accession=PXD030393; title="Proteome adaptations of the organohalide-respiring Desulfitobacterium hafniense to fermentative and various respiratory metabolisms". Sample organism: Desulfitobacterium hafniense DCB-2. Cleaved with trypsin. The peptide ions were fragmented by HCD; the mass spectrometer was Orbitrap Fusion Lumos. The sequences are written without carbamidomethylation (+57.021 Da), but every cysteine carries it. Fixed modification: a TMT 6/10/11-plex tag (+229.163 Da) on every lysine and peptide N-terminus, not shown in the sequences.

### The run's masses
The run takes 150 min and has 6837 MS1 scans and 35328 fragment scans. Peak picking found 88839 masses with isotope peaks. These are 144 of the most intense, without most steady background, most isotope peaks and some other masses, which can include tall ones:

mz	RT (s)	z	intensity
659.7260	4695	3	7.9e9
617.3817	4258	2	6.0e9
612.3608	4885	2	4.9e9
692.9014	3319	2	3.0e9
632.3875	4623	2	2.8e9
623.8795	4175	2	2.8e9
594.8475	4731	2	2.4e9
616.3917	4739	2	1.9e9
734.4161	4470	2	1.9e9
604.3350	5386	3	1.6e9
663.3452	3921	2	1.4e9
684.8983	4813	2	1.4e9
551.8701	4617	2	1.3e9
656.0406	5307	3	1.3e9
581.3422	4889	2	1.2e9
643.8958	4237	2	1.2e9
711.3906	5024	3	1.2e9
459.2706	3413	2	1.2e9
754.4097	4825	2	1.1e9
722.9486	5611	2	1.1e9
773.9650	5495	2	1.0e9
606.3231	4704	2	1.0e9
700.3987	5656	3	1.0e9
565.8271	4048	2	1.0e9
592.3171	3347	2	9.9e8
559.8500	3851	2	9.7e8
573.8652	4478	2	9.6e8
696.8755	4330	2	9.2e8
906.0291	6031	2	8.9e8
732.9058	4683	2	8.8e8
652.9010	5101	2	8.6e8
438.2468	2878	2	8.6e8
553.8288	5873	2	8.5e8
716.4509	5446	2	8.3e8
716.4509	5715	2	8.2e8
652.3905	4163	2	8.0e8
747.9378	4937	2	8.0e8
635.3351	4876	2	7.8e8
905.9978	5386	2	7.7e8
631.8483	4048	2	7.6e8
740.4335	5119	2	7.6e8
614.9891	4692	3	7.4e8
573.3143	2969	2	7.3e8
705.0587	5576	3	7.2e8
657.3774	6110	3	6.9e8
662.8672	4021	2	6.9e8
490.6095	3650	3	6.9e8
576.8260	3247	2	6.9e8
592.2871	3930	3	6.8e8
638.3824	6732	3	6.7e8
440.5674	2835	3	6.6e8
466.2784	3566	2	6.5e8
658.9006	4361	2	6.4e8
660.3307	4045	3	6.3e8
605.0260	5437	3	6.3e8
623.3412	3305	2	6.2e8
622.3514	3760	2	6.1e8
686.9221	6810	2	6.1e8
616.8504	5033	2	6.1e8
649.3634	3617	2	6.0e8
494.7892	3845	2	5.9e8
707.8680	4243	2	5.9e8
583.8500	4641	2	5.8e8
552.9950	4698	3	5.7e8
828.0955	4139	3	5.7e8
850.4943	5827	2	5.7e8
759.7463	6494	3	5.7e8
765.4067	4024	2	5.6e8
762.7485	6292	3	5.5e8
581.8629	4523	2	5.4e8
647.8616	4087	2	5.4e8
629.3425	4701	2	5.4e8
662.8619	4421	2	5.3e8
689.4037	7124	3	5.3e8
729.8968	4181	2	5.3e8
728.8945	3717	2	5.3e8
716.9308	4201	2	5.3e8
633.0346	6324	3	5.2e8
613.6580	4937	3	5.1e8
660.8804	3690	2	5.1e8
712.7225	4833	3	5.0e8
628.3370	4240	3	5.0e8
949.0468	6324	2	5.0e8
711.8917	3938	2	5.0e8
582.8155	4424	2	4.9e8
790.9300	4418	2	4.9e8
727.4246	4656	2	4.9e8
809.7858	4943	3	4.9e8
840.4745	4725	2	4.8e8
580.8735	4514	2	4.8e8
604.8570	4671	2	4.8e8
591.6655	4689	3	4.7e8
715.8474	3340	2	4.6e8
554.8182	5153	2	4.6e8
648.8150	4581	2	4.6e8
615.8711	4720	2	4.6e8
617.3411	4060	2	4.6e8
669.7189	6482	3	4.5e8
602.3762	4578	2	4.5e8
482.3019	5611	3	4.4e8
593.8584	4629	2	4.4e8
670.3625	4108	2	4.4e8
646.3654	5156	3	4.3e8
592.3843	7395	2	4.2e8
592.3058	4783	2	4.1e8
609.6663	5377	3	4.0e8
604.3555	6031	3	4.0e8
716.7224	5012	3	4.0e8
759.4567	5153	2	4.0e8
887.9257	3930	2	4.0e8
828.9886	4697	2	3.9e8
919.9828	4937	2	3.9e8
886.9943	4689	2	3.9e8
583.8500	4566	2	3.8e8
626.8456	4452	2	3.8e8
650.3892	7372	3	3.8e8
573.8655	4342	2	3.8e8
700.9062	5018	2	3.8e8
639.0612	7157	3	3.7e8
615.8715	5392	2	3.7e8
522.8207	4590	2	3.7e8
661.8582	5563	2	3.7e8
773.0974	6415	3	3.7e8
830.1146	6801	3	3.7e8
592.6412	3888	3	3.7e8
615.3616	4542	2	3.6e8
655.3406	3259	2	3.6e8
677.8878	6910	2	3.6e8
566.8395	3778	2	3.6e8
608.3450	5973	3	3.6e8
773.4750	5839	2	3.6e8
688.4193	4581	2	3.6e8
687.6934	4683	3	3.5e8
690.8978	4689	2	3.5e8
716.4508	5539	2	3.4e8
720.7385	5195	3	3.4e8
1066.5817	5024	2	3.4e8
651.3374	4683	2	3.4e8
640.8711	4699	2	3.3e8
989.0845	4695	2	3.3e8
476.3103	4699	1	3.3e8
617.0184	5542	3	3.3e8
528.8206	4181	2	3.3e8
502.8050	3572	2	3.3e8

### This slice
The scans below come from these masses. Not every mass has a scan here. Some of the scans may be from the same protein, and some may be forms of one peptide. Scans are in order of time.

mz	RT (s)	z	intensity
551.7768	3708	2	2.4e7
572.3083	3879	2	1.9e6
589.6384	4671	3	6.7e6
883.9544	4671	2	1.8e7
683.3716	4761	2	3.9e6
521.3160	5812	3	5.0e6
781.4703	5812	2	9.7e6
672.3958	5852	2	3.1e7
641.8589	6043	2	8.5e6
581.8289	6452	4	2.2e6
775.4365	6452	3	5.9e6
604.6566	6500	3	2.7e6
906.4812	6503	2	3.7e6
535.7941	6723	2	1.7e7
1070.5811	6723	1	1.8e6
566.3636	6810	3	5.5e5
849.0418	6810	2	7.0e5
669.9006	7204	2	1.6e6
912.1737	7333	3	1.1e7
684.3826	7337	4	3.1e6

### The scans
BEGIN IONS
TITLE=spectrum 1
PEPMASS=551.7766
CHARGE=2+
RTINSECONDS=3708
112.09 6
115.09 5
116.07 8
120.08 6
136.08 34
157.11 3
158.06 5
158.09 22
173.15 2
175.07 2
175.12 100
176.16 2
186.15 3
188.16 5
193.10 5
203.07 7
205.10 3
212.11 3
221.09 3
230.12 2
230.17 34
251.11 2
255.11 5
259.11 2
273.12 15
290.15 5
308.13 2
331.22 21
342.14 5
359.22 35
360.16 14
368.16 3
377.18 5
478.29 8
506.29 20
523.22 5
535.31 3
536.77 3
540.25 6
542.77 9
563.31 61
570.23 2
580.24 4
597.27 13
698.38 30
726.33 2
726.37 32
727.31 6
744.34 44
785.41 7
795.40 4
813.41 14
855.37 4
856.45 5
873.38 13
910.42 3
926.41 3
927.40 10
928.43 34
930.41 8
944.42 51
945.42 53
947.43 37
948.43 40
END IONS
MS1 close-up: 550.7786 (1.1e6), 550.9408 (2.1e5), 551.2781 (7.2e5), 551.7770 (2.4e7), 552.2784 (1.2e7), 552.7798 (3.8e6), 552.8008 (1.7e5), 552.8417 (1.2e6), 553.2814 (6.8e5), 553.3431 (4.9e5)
Marked peaks: 112.09 R-NH3 immonium; 120.08 F immonium; 136.08 Y immonium; 157.11 y1-H2O+; 158.09 y1-NH3+; 175.07 SD-CO internal; 175.12 y1+; 193.10 GY-CO internal; 203.07 SD internal; 205.10 FG internal; 221.09 GY internal; 230.17 cleaved tag; 251.11 YS internal; 273.12 y2-NH3+; 290.15 y2+; 308.13 GYS internal; 331.22 a1+; 359.22 b1+; 360.16 y3-NH3+; 368.16 FGY internal; 377.18 y3+; 478.29 a2+; 506.29 b2+; 523.22 y4-NH3+; 535.31 a3+; 540.25 y4+; 542.77 prec-H2O++; 563.31 b3+; 580.24 y5-NH3+; 597.27 y5+; 698.38 a4+; 726.33 y6-H2O+; 726.37 b4+; 727.31 y6-NH3+; 744.34 y6+; 785.41 a5+; 795.40 b5-H2O+; 813.41 b5+; 910.42 b6-H2O+; 928.43 b6+
Peptide: EFGYSDR
Conf.: firm

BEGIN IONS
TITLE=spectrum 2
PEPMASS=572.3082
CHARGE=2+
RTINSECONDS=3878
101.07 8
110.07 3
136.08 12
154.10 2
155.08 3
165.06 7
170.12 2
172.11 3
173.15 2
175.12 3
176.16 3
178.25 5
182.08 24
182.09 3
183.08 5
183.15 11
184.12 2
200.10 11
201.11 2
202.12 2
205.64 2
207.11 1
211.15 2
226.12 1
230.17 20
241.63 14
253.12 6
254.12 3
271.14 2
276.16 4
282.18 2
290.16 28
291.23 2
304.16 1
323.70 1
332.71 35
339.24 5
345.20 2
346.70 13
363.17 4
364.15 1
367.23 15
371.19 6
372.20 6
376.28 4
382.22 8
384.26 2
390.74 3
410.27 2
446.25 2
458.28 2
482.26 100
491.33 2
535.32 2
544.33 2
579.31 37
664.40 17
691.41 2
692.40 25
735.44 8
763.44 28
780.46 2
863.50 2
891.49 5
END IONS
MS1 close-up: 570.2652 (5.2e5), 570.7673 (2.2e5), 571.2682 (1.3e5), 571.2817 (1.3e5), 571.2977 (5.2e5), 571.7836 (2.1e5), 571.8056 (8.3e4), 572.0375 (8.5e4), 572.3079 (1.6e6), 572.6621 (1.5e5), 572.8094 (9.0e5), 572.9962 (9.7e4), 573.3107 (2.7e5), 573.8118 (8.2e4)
Marked peaks: 101.07 Q immonium; 110.07 H immonium; 136.08 Y immonium; 172.11 AQ-CO internal; 182.08 y1+; 183.15 PI-CO internal; 200.10 AQ internal; 211.15 PI internal; 230.17 cleaved tag; 253.12 y2+; 271.14 AQA internal; 282.18 PIA internal; 339.24 a1+; 346.70 b4++; 363.17 y3-H2O+; 364.15 y3-NH3+; 367.23 b1+; 382.22 b5++; 446.25 b6++; 482.26 b2+; 579.31 b3+; 664.40 a4+; 692.40 b4+; 735.44 a5+; 763.44 b5+; 863.50 a6+; 891.49 b6+
Peptide: HDPIAQAY
Conf.: firm

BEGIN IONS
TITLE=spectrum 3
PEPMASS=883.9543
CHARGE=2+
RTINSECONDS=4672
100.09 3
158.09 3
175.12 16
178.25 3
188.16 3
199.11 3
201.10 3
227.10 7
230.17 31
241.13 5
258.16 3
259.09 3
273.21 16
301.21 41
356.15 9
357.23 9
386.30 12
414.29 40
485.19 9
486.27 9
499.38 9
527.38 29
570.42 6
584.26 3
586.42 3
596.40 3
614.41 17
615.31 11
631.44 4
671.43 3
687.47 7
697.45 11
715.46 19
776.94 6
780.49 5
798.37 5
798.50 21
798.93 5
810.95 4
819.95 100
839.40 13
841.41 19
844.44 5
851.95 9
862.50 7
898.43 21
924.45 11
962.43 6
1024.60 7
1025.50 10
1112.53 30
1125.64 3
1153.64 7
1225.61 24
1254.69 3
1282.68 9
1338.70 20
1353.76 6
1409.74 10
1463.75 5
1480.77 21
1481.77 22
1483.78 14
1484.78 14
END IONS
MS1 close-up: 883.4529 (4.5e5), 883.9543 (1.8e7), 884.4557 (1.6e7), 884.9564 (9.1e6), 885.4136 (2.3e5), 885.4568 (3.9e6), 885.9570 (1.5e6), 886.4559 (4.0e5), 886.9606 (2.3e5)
Marked peaks: 158.09 y1-NH3+; 175.12 y1+; 230.17 cleaved tag; 258.16 y2-CH4SO+; 273.21 a1+; 301.21 b1+; 356.15 PEE internal; 357.23 y3-CH4SO+; 386.30 a2+; 414.29 b2+; 485.19 PEEE internal; 486.27 y4-CH4SO+; 499.38 a3+; 527.38 b3+; 584.26 PEEEV internal; 586.42 a4+; 596.40 b4-H2O+; 614.41 b4+; 615.31 y5-CH4SO+; 687.47 a5+; 697.45 b5-H2O+; 715.46 b5+; 798.50 b6-CH4SO+; 841.41 y7-CH4SO+; 851.95 prec-CH4SO++; 862.50 b6+; 1024.60 b8-CH4SO+; 1153.64 b9-CH4SO+; 1282.68 b10-CH4SO+
Peptide: ALLSTM(+15.99)PEEEVM(+15.99)R
Conf.: firm

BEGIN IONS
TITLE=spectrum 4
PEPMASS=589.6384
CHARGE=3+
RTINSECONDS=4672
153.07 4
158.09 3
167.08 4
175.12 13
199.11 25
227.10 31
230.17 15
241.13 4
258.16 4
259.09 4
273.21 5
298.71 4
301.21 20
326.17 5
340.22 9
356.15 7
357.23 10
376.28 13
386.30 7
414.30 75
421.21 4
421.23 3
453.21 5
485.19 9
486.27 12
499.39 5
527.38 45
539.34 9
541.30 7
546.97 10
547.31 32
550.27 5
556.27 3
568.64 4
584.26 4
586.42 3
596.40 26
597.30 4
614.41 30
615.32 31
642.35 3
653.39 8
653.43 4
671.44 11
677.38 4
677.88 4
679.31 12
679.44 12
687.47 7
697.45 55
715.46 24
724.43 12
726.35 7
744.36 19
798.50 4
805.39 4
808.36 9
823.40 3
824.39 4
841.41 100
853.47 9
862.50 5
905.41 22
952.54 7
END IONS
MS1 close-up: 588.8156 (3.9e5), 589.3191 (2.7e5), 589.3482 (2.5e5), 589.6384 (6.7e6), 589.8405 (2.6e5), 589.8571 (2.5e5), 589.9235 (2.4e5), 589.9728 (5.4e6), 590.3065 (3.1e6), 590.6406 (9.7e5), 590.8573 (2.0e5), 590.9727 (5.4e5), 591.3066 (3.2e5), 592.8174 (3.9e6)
The same neutral mass as scan 3, at another charge and at about the same time. Recurring here: scan 3's b1+, b2+, b3+, b4+, b5+, b6+ and y1+.
Marked peaks: 153.07 y2-NH3++; 158.09 y1-NH3+; 175.12 y1+; 199.11 PE-CO internal; 227.10 PE internal; 230.17 cleaved tag; 258.16 y2-CH4SO+; 259.09 EE internal; 273.21 a1+; 301.21 b1+; 356.15 PEE internal; 357.23 y3-CH4SO+; 386.30 a2+; 414.30 b2+; 421.21 y7-CH4SO++; 421.23 y3+; 453.21 y7++; 485.19 PEEE internal; 486.27 y4-CH4SO+; 499.39 a3+; 527.38 b3+; 550.27 y4+; 584.26 PEEEV internal; 586.42 a4+; 596.40 b4-H2O+; 614.41 b4+; 615.32 y5-CH4SO+; 679.31 y5+; 687.47 a5+; 697.45 b5-H2O+; 715.46 b5+; 744.36 y6-CH4SO+; 798.50 b6-CH4SO+; 808.36 y6+; 841.41 y7-CH4SO+; 862.50 b6+; 905.41 y7+
Peptide: ALLSTM(+15.99)PEEEVM(+15.99)R
Conf.: firm

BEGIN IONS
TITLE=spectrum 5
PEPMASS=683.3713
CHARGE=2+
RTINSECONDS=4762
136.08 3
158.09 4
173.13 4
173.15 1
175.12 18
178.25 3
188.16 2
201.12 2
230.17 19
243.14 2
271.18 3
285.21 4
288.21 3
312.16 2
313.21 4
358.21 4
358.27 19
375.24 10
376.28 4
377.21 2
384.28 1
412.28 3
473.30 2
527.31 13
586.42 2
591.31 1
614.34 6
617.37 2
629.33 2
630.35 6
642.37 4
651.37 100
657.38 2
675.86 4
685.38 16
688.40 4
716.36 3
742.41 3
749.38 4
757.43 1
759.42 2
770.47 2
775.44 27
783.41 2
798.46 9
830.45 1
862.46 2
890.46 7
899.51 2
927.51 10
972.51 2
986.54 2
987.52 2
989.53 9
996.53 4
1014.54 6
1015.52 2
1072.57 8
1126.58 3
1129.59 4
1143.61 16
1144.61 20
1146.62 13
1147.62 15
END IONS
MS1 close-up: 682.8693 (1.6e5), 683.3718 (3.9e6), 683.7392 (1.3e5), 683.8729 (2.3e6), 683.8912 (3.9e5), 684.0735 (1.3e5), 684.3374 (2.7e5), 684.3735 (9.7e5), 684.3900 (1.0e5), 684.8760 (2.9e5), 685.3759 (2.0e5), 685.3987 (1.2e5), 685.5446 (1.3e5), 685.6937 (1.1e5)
Marked peaks: 158.09 y1-NH3+; 175.12 y1+; 230.17 cleaved tag; 271.18 y2-NH3+; 288.21 y2+; 358.21 y3-NH3+; 375.24 y3+; 377.21 b1+; 412.28 b2-CH4SO+; 527.31 b3-CH4SO+; 591.31 b3+; 614.34 b4-CH4SO+; 617.37 y5+; 651.37 prec-CH4SO++; 685.38 b5-CH4SO+; 688.40 y6+; 749.38 b5+; 757.43 y7-H2O+; 775.44 y7+; 798.46 b6-CH4SO+; 862.46 b6+; 890.46 y8+; 927.51 b7-CH4SO+; 972.51 y9-NH3+; 989.53 y9+; 1014.54 b8-CH4SO+
Peptide: M(+15.99)VDSALESLR
Conf.: firm

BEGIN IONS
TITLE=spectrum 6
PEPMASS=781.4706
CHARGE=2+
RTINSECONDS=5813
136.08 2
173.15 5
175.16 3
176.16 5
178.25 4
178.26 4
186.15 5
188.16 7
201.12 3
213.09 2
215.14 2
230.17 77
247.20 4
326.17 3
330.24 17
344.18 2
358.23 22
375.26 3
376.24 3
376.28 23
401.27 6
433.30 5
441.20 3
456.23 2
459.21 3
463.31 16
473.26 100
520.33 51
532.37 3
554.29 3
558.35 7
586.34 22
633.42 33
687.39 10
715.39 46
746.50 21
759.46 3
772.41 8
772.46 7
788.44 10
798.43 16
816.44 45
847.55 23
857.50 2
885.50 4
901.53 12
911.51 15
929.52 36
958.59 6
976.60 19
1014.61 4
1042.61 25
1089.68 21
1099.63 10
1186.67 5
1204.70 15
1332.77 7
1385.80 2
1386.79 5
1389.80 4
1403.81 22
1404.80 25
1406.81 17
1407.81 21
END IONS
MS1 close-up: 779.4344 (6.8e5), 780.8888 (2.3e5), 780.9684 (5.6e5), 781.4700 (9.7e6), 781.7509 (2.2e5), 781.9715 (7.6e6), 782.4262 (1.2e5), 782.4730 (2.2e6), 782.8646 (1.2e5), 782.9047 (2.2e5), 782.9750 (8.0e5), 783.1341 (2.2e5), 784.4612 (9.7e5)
Marked peaks: 215.14 TL internal; 230.17 cleaved tag; 326.17 IET-H2O internal; 330.24 a1+; 344.18 IET internal; 358.23 b1+; 376.28 y1+; 456.23 b2-NH3+; 459.21 DIET internal; 463.31 y2+; 473.26 b2+; 520.33 y3+; 558.35 a3+; 586.34 b3+; 633.42 y4+; 687.39 a4+; 715.39 b4+; 746.50 y5+; 772.46 prec-H2O++; 788.44 a5+; 798.43 b5-H2O+; 816.44 b5+; 847.55 y6+; 901.53 a6+; 911.51 b6-H2O+; 929.52 b6+; 958.59 y7-H2O+; 976.60 y7+; 1014.61 a7+; 1042.61 b7+; 1089.68 y8+; 1099.63 b8+; 1186.67 b9+; 1204.70 y9+
Peptide: QDIETLLGSK
Conf.: firm

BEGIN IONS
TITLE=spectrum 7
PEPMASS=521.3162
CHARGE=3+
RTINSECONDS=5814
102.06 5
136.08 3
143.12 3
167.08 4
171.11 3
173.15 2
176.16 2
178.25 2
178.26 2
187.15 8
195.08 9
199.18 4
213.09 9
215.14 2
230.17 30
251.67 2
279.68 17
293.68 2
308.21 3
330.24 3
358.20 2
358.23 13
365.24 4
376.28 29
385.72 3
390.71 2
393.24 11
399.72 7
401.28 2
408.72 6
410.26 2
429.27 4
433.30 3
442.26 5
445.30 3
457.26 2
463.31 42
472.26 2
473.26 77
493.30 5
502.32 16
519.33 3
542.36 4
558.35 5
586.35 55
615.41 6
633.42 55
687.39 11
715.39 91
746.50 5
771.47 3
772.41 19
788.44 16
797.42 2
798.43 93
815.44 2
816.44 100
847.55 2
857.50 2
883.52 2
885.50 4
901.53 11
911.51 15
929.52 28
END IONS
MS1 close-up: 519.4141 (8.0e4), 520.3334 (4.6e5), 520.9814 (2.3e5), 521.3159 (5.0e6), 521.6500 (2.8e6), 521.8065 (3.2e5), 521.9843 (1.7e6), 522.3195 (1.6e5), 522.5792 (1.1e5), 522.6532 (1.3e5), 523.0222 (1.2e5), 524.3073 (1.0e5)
Same neutral mass as scan 6, in a different charge state and at about the same time. Shared peaks include that scan's b4+, b5+, b6+, y1+, y2+, y4+, y5+ and y6+.
Marked peaks: 102.06 E immonium; 143.12 LG-CO internal; 171.11 LG internal; 187.15 TL-CO internal; 215.14 TL internal; 230.17 cleaved tag; 251.67 y3-H2O++; 308.21 y4-H2O++; 330.24 a1+; 358.23 b1+; 365.24 y5-NH3++; 376.28 y1+; 445.30 y2-H2O+; 463.31 y2+; 473.26 b2+; 502.32 y3-H2O+; 558.35 a3+; 586.35 b3+; 615.41 y4-H2O+; 633.42 y4+; 687.39 a4+; 715.39 b4+; 746.50 y5+; 788.44 a5+; 798.43 b5-H2O+; 816.44 b5+; 847.55 y6+; 901.53 a6+; 911.51 b6-H2O+; 929.52 b6+
Peptide: QDIETLLGSK
Conf.: firm

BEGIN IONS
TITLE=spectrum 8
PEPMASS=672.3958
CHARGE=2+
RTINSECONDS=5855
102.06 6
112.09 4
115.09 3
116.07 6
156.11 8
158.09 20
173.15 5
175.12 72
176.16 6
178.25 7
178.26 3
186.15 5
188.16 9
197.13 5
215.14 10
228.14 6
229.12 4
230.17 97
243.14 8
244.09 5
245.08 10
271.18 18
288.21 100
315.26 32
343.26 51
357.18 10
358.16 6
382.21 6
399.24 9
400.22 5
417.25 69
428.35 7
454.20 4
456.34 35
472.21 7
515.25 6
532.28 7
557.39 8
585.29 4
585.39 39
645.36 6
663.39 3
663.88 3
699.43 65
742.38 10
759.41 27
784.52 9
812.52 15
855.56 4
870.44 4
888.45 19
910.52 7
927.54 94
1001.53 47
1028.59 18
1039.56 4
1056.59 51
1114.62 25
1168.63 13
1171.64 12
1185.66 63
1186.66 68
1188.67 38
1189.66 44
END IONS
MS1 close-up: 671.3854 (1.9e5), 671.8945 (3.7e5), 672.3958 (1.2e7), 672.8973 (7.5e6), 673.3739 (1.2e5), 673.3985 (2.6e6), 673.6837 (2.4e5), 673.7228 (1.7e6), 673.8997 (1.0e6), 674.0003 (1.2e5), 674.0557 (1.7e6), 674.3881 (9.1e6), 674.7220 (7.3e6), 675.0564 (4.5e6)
Marked peaks: 102.06 E immonium; 112.09 R-NH3 immonium; 158.09 y1-NH3+; 175.12 y1+; 215.14 LE-CO internal; 228.14 NL internal; 229.12 LD internal; 230.17 cleaved tag; 243.14 LE internal; 244.09 EN internal; 245.08 DE internal; 271.18 y2-NH3+; 288.21 y2+; 315.26 a1+; 343.26 b1+; 357.18 LEN internal; 358.16 LDE internal; 399.24 y3-H2O+; 400.22 y3-NH3+; 417.25 y3+; 428.35 a2+; 456.34 b2+; 472.21 ENLD internal; 515.25 y4-NH3+; 532.28 y4+; 557.39 a3+; 585.39 b3+; 645.36 y5+; 663.39 prec-H2O++; 663.88 prec-NH3++; 699.43 b4+; 742.38 y6-NH3+; 759.41 y6+; 784.52 a5+; 812.52 b5+; 870.44 y7-H2O+; 888.45 y7+; 910.52 b6-NH3+; 927.54 b6+; 1001.53 y8+; 1028.59 a7+; 1039.56 b7-NH3+; 1056.59 b7+
Peptide: LLENLDEIR
Conf.: firm

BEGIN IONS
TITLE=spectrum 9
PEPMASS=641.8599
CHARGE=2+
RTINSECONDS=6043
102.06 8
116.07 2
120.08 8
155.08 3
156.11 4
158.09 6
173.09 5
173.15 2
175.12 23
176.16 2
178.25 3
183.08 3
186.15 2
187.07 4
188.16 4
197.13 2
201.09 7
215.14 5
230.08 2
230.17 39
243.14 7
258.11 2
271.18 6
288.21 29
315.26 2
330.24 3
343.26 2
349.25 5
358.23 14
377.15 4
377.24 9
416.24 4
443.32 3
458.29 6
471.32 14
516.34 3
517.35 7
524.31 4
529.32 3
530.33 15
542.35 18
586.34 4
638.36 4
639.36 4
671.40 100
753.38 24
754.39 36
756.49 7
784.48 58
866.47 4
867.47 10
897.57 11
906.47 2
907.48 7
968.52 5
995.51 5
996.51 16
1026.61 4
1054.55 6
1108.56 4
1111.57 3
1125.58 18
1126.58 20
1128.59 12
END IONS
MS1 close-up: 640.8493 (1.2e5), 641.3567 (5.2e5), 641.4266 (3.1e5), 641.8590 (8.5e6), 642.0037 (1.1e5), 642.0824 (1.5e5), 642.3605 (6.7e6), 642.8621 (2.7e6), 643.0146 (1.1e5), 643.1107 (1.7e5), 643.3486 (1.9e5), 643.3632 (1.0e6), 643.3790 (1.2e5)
Marked peaks: 102.06 E immonium; 120.08 F immonium; 158.09 y1-NH3+; 175.12 y1+; 230.17 cleaved tag; 271.18 y2-NH3+; 288.21 y2+; 349.25 a1+; 377.15 FND internal; 377.24 b1+; 524.31 b2+; 530.33 y4+; 638.36 b3+; 753.38 b4+; 866.47 b5+; 906.47 y7+; 995.51 b6+
Peptide: FFNDLEIR
Conf.: firm

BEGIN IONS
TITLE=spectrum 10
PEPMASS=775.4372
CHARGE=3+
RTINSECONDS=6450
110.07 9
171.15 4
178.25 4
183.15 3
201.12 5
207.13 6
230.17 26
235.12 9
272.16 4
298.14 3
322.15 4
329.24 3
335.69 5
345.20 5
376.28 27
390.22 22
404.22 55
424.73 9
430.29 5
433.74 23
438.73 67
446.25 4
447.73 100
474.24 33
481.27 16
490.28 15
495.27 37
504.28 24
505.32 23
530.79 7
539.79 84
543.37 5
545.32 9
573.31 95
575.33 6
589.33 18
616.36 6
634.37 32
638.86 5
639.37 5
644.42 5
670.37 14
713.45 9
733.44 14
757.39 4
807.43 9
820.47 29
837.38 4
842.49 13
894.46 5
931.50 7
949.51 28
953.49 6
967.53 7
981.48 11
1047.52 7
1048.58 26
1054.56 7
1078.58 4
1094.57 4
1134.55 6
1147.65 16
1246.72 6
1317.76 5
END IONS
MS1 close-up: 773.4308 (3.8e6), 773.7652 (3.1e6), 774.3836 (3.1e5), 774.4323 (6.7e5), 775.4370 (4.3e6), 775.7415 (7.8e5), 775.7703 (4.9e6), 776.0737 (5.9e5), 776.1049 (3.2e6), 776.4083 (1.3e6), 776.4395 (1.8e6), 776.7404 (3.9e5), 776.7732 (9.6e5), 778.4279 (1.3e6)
Marked peaks: 110.07 H immonium; 201.12 SI internal; 207.13 PH-CO internal; 230.17 cleaved tag; 235.12 PH internal; 272.16 SIA internal; 322.15 PHS internal; 345.20 b1+; 376.28 y1+; 404.22 b5++; 438.73 b6-H2O++; 446.25 a2+; 447.73 b6++; 474.24 b2+; 495.27 b7-H2O++; 504.28 b7++; 505.32 y2+; 530.79 b8-H2O++; 539.79 b8++; 545.32 a3+; 573.31 b3+; 589.33 b9++; 616.36 y3-H2O+; 634.37 y3+; 638.86 b10++; 639.37 b10++ isotope; 670.37 b4+; 733.44 y4+; 807.43 b5+; 820.47 y5+; 894.46 b6+; 931.50 y6-H2O+; 949.51 y6+; 1048.58 y7+; 1078.58 b8+; 1147.65 y8+; 1246.72 y9+; 1317.76 y10+
Peptide: DEVPHSIAVVVESVEEK
Conf.: firm

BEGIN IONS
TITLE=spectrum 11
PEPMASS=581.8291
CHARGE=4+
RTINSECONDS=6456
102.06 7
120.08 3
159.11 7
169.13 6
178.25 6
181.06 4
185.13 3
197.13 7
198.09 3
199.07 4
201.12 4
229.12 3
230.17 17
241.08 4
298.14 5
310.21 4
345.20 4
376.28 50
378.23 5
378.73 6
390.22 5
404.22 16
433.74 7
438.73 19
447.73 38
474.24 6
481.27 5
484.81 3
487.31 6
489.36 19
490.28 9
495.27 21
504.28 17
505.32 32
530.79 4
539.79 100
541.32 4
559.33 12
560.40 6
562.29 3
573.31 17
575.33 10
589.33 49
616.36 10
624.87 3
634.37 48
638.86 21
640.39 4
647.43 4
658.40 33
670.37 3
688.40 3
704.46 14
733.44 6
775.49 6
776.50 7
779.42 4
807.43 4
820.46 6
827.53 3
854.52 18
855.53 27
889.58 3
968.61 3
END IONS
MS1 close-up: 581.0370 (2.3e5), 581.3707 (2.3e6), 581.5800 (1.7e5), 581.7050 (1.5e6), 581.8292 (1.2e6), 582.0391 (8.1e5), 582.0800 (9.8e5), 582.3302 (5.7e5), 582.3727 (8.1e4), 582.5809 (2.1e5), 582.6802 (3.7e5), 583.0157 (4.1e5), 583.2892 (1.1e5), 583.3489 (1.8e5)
Same neutral mass as scan 10, at another charge and at about the same time. Shared peaks include that scan's b8++, b9++, b10++, y1+, y2+, y3+, y4+ and y5+.
Marked peaks: 102.06 E immonium; 169.13 VP-CO internal; 185.13 IA internal; 197.13 VP internal; 201.12 SI internal; 229.12 EV internal; 230.17 cleaved tag; 345.20 b1+; 376.28 y1+; 404.22 b5++; 438.73 b6-H2O++; 447.73 b6++; 474.24 b2+; 487.31 y2-H2O+; 495.27 b7-H2O++; 504.28 b7++; 505.32 y2+; 530.79 b8-H2O++; 539.79 b8++; 573.31 b3+; 589.33 b9++; 616.36 y3-H2O+; 634.37 y3+; 638.86 b10++; 670.37 b4+; 688.40 b11++; 733.44 y4+; 807.43 b5+; 820.46 y5+
Peptide: DEVPHSIAVVVESVEEK
Conf.: firm
Probably co-isolated: DLTVPVLAGSALK (3+, m/z 581.37): 489.36 y2+; 559.33 b3+; 560.40 y3+; 647.43 y4+; 658.40 b4+; 704.46 y5+; 775.49 y6+; 854.52 b6+

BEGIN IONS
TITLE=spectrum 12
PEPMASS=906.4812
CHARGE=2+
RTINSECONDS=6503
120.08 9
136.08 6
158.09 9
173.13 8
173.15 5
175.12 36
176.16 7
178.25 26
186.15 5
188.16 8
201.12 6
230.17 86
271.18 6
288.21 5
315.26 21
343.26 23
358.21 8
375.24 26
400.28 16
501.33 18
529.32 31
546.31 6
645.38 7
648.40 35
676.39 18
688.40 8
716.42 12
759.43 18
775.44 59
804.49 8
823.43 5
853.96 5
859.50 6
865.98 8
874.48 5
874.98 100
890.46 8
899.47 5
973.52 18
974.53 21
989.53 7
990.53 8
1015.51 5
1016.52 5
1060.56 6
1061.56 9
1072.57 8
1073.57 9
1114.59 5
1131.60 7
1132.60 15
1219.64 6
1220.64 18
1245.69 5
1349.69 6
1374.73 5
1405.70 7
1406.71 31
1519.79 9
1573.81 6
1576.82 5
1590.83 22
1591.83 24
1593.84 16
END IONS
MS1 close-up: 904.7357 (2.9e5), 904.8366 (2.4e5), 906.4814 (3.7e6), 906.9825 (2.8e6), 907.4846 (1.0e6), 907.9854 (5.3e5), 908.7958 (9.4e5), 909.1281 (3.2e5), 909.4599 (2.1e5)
Against scan 5, this peptide measures about 446.22 Da heavier. Recurring here: scan 5's y1+, y2+, y3+, y6+, y7+, y8+ and y9+. Moved by the same mass: that scan's b1+ to 823.43 (b5+ here).
Marked peaks: 120.08 F immonium; 158.09 y1-NH3+; 175.12 y1+; 230.17 cleaved tag; 271.18 y2-NH3+; 288.21 y2+; 315.26 a1+; 343.26 b1+; 358.21 y3-NH3+; 375.24 y3+; 400.28 b2+; 501.33 a3+; 529.32 b3+; 648.40 a4+; 676.39 b4+; 688.40 y6+; 759.43 b5-CH4SO+; 775.44 y7+; 823.43 b5+; 874.48 prec-CH4SO++; 890.46 y8+; 973.52 b7-CH4SO+; 974.53 b7-CH4SO+ isotope; 989.53 y9+; 990.53 y9+ isotope; 1060.56 b8-CH4SO+; 1072.57 y10-CH4SO+; 1073.57 y10-CH4SO+ isotope; 1131.60 b9-CH4SO+; 1219.64 y11-CH4SO+; 1405.70 y13-CH4SO+
Peptide: LGEFM(+15.99)VDSALESLR
Conf.: firm

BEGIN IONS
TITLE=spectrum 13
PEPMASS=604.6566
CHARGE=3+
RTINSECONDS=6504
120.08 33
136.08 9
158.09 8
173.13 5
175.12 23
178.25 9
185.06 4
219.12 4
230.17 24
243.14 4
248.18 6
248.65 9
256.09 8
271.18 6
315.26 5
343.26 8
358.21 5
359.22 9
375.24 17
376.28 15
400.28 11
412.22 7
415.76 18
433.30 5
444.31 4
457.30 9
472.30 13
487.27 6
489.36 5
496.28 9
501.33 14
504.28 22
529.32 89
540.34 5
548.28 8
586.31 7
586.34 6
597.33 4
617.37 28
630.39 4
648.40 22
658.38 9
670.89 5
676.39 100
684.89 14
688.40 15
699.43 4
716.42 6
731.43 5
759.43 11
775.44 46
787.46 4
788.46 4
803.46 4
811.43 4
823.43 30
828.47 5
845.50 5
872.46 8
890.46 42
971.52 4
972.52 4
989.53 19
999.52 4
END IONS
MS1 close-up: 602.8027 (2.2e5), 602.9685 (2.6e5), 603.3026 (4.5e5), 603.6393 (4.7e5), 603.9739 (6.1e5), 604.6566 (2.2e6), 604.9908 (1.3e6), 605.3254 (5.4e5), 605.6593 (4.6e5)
Same neutral mass as scan 12, in a different charge state and at about the same time. Shared peaks include that scan's b4+, b5+, y1+, y3+, y6+, y7+, y8+ and y9+.
Marked peaks: 120.08 F immonium; 158.09 y1-NH3+; 175.12 y1+; 230.17 cleaved tag; 243.14 LE internal; 271.18 y2-NH3+; 315.26 a1+; 343.26 b1+; 358.21 y3-NH3+; 375.24 y3+; 400.28 b2+; 501.33 a3+; 504.28 y4+; 529.32 b3+; 617.37 y5+; 648.40 a4+; 658.38 b4-H2O+; 676.39 b4+; 688.40 y6+; 759.43 b5-CH4SO+; 775.44 y7+; 823.43 b5+; 872.46 y8-H2O+; 890.46 y8+; 971.52 y9-H2O+; 972.52 y9-H2O+ isotope; 989.53 y9+
Peptide: LGEFM(+15.99)VDSALESLR
Conf.: firm

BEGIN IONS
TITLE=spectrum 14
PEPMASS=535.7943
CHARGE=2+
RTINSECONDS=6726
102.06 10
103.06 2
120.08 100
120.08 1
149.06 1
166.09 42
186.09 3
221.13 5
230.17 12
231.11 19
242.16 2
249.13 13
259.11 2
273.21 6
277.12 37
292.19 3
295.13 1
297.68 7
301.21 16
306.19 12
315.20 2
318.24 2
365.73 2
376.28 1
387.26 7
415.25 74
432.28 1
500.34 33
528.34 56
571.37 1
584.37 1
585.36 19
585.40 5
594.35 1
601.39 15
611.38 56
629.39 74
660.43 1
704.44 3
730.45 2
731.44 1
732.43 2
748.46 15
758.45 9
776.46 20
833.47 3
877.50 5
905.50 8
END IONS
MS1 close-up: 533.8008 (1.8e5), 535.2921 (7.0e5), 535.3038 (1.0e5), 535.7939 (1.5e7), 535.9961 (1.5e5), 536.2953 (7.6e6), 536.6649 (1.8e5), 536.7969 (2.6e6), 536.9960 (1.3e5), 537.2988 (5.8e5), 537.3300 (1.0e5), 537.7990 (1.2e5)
Marked peaks: 102.06 E immonium; 120.08 F immonium; 166.09 y1+; 221.13 TF-CO internal; 230.17 cleaved tag; 231.11 TF-H2O internal; 249.13 TF internal; 273.21 a1+; 277.12 y2-H2O+; 295.13 y2+; 301.21 b1+; 387.26 a2+; 415.25 b2+; 500.34 a3+; 528.34 b3+; 601.39 a4+; 611.38 b4-H2O+; 629.39 b4+; 748.46 a5+; 758.45 b5-H2O+; 776.46 b5+; 877.50 a6+; 905.50 b6+
Peptide: ANLTFEF
Conf.: firm

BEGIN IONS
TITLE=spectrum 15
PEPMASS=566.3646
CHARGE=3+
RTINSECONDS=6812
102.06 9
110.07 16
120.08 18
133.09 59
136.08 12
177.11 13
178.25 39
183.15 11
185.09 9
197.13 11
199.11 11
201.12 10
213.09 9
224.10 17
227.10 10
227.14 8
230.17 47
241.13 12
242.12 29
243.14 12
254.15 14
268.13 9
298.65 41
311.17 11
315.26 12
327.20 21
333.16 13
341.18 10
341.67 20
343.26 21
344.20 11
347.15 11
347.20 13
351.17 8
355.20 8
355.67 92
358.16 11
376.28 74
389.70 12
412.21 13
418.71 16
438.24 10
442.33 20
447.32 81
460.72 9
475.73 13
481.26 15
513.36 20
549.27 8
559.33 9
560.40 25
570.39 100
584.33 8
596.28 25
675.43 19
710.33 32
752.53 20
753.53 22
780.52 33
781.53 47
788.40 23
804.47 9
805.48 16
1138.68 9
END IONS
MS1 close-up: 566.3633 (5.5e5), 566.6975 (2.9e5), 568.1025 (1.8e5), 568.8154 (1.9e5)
Marked peaks: 102.06 E immonium; 230.17 cleaved tag; 315.26 a1+; 343.26 b1+; 358.16 LED internal; 376.28 y1+; 442.33 b2+; 447.32 y2+; 513.36 b3+; 560.40 y3+; 570.39 b4+; 675.43 y4+; 752.53 a6+; 780.52 b6+; 804.47 y5+
Peptide: IVAGPILEDLAK
Conf.: firm

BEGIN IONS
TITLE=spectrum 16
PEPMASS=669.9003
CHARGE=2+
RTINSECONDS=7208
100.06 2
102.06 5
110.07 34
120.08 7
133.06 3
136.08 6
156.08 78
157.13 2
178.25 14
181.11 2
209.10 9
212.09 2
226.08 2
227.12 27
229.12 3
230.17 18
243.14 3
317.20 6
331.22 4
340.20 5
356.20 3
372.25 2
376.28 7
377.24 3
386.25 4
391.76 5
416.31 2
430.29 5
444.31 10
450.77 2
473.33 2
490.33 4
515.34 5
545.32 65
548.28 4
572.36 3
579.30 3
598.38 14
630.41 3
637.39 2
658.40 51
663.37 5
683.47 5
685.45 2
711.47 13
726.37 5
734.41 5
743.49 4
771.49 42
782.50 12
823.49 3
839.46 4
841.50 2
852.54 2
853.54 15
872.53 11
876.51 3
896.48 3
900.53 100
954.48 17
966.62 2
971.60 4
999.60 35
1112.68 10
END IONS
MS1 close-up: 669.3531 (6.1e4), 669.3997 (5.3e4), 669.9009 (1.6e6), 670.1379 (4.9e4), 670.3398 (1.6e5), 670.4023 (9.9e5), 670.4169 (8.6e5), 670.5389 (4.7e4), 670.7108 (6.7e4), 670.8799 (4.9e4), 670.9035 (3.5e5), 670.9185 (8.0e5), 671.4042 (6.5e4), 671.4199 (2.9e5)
Marked peaks: 102.06 E immonium; 110.07 H immonium; 156.08 y1+; 209.10 y2-H2O+; 227.12 y2+; 229.12 LD internal; 230.17 cleaved tag; 243.14 LE internal; 317.20 b1+; 340.20 y3+; 430.29 b2+; 545.32 b3+; 630.41 a4+; 658.40 b4+; 743.49 a5+; 771.49 b5+; 872.53 a6+; 900.53 b6+; 971.60 a7+; 999.60 b7+; 1112.68 b8+
Peptide: SLDILEVLAH
Conf.: firm

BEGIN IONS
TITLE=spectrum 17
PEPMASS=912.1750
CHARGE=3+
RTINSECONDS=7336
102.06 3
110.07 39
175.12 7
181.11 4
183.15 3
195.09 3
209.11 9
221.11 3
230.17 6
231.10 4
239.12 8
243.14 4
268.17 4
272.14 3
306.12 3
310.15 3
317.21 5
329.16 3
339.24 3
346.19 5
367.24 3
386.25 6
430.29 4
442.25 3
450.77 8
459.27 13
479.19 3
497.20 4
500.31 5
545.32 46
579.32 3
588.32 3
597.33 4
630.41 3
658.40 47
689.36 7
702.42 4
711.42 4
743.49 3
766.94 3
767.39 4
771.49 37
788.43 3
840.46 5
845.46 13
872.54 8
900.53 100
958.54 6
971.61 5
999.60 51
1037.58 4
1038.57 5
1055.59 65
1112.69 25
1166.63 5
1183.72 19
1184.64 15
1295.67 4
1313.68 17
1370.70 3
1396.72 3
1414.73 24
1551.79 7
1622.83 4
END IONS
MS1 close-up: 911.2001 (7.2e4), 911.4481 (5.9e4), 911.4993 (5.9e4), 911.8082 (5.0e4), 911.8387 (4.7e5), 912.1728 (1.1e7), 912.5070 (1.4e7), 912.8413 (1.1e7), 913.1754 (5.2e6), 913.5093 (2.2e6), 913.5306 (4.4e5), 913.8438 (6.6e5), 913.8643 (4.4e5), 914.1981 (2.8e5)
Relative to scan 16, this peptide measures about 1395.72 Da heavier. Recurring here: scan 16's b1+, b2+, b3+, b4+, b5+, b6+, b7+ and b8+. Shifted by that mass: scan 16's y1+ to 1551.79 (y14+ here), y2+ to 1622.83 (y15+ here).
Marked peaks: 102.06 E immonium; 110.07 H immonium; 175.12 y1+; 181.11 AH-CO internal; 209.11 AH internal; 221.11 HT-H2O internal; 230.17 cleaved tag; 231.10 TE internal; 239.12 HT internal; 243.14 LE internal; 268.17 PLG internal; 272.14 y2-NH3+; 310.15 AHT internal; 317.21 b1+; 329.16 y3-NH3+; 346.19 y3+; 367.24 PLGV internal; 430.29 b2+; 442.25 y4-NH3+; 459.27 y4+; 497.20 HTEE internal; 545.32 b3+; 588.32 y5+; 597.33 PLGVTE internal; 630.41 a4+; 658.40 b4+; 689.36 y6+; 702.42 b11-H2O++; 711.42 b11++; 743.49 a5+; 766.94 b12-H2O++; 767.39 y14-H2O++; 771.49 b5+; 788.43 y7+; 840.46 b13++; 845.46 y8+; 872.54 a6+; 900.53 b6+; 958.54 y9+; 971.61 a7+; 999.60 b7+; 1037.58 y10-H2O+; 1038.57 y10-NH3+; 1055.59 y10+; 1112.69 b8+; 1166.63 y11-H2O+; 1183.72 b9+; 1184.64 y11+; 1295.67 y12-H2O+; 1313.68 y12+; 1396.72 y13-H2O+; 1414.73 y13+; 1551.79 y14+; 1622.83 y15+
Peptide: SLDILEVLAHTEEPLGVTEIGNR
Conf.: firm

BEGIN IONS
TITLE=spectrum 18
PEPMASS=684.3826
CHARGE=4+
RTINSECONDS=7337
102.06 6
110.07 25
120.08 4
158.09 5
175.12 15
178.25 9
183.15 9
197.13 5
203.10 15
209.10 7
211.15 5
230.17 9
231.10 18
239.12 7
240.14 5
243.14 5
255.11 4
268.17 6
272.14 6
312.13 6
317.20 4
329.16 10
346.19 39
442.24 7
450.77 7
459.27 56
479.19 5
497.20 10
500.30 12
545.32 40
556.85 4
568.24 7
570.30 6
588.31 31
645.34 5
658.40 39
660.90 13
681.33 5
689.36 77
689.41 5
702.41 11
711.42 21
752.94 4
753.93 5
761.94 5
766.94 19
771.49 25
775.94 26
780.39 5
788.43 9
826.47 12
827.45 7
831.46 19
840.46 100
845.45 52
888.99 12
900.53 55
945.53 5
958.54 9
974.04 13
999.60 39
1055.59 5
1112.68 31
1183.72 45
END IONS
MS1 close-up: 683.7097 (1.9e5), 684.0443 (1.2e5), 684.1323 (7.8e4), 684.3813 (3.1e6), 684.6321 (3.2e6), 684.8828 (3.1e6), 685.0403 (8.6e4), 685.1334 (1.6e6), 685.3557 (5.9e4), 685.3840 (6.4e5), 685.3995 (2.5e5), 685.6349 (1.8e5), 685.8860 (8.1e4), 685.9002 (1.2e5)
The same neutral mass as scan 17, in a different charge state and at about the same time. Shared peaks include that scan's y3+, y4+, y5+, y6+, y7+, y8+, y9+ and y10+.
Marked peaks: 102.06 E immonium; 110.07 H immonium; 158.09 y1-NH3+; 175.12 y1+; 183.15 PL-CO internal; 203.10 TE-CO internal; 209.10 AH internal; 211.15 PL internal; 230.17 cleaved tag; 231.10 TE internal; 239.12 HT internal; 243.14 LE internal; 268.17 PLG internal; 272.14 y2-NH3+; 317.20 b1+; 329.16 y3-NH3+; 346.19 y3+; 442.24 y4-NH3+; 459.27 y4+; 497.20 HTEE internal; 545.32 b3+; 570.30 y5-H2O+; 588.31 y5+; 658.40 b4+; 660.90 b10++; 689.36 y6+; 702.41 b11-H2O++; 711.42 b11++; 766.94 b12-H2O++; 771.49 b5+; 775.94 b12++; 788.43 y7+; 827.45 y8-H2O+; 831.46 b13-H2O++; 840.46 b13++; 845.45 y8+; 888.99 b14++; 900.53 b6+; 945.53 b15++; 958.54 y9+; 974.04 b16++; 999.60 b7+; 1055.59 y10+; 1112.68 b8+; 1183.72 b9+
Peptide: SLDILEVLAHTEEPLGVTEIGNR
Conf.: firm

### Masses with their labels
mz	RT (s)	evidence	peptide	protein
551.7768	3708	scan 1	EFGYSDR	era
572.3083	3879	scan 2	HDPIAQAY	rimP
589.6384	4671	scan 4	ALLSTM(+15.99)PEEEVM(+15.99)R	Glycerol operon regulatory protein (B8FVI9)
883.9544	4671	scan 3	ALLSTM(+15.99)PEEEVM(+15.99)R	Glycerol operon regulatory protein (B8FVI9)
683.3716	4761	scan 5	M(+15.99)VDSALESLR	era
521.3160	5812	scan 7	QDIETLLGSK	era
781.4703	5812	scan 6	QDIETLLGSK	era
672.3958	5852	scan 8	LLENLDEIR	Glycerol operon regulatory protein (B8FVI9)
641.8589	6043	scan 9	FFNDLEIR	Glycerol operon regulatory protein (B8FVI9)
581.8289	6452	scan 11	DEVPHSIAVVVESVEEK	era
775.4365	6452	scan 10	DEVPHSIAVVVESVEEK	era
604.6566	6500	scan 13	LGEFM(+15.99)VDSALESLR	era
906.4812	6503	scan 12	LGEFM(+15.99)VDSALESLR	era
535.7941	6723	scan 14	ANLTFEF	rimP
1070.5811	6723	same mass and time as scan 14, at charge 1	ANLTFEF	rimP
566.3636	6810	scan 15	IVAGPILEDLAK	Glycerol operon regulatory protein (B8FVI9)
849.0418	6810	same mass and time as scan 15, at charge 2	IVAGPILEDLAK	Glycerol operon regulatory protein (B8FVI9)
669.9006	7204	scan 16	SLDILEVLAH	Glycerol operon regulatory protein (B8FVI9)
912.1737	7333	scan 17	SLDILEVLAHTEEPLGVTEIGNR	Glycerol operon regulatory protein (B8FVI9)
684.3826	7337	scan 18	SLDILEVLAHTEEPLGVTEIGNR	Glycerol operon regulatory protein (B8FVI9)

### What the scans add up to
- Scans 1, 5, 6, 7, 10, 11, 12 and 13: 5 peptides of GTPase Era (era, B8FUL0). These scans cover residues 77-90, 211-227, 265-274 and 296-302 of its 303 residues.
- Scans 2 and 14: 2 peptides of Ribosome maturation factor RimP (rimP, B8FR10). These scans cover residues 67-74 and 146-152 of its 152 residues.
- Scans 3, 4, 8, 9, 15, 16, 17 and 18: 6 peptides of Glycerol operon regulatory protein (Dhaf_4386, B8FVI9). These scans cover residues 12-34, 77-96, 144-156 and 177-185 of its 257 residues.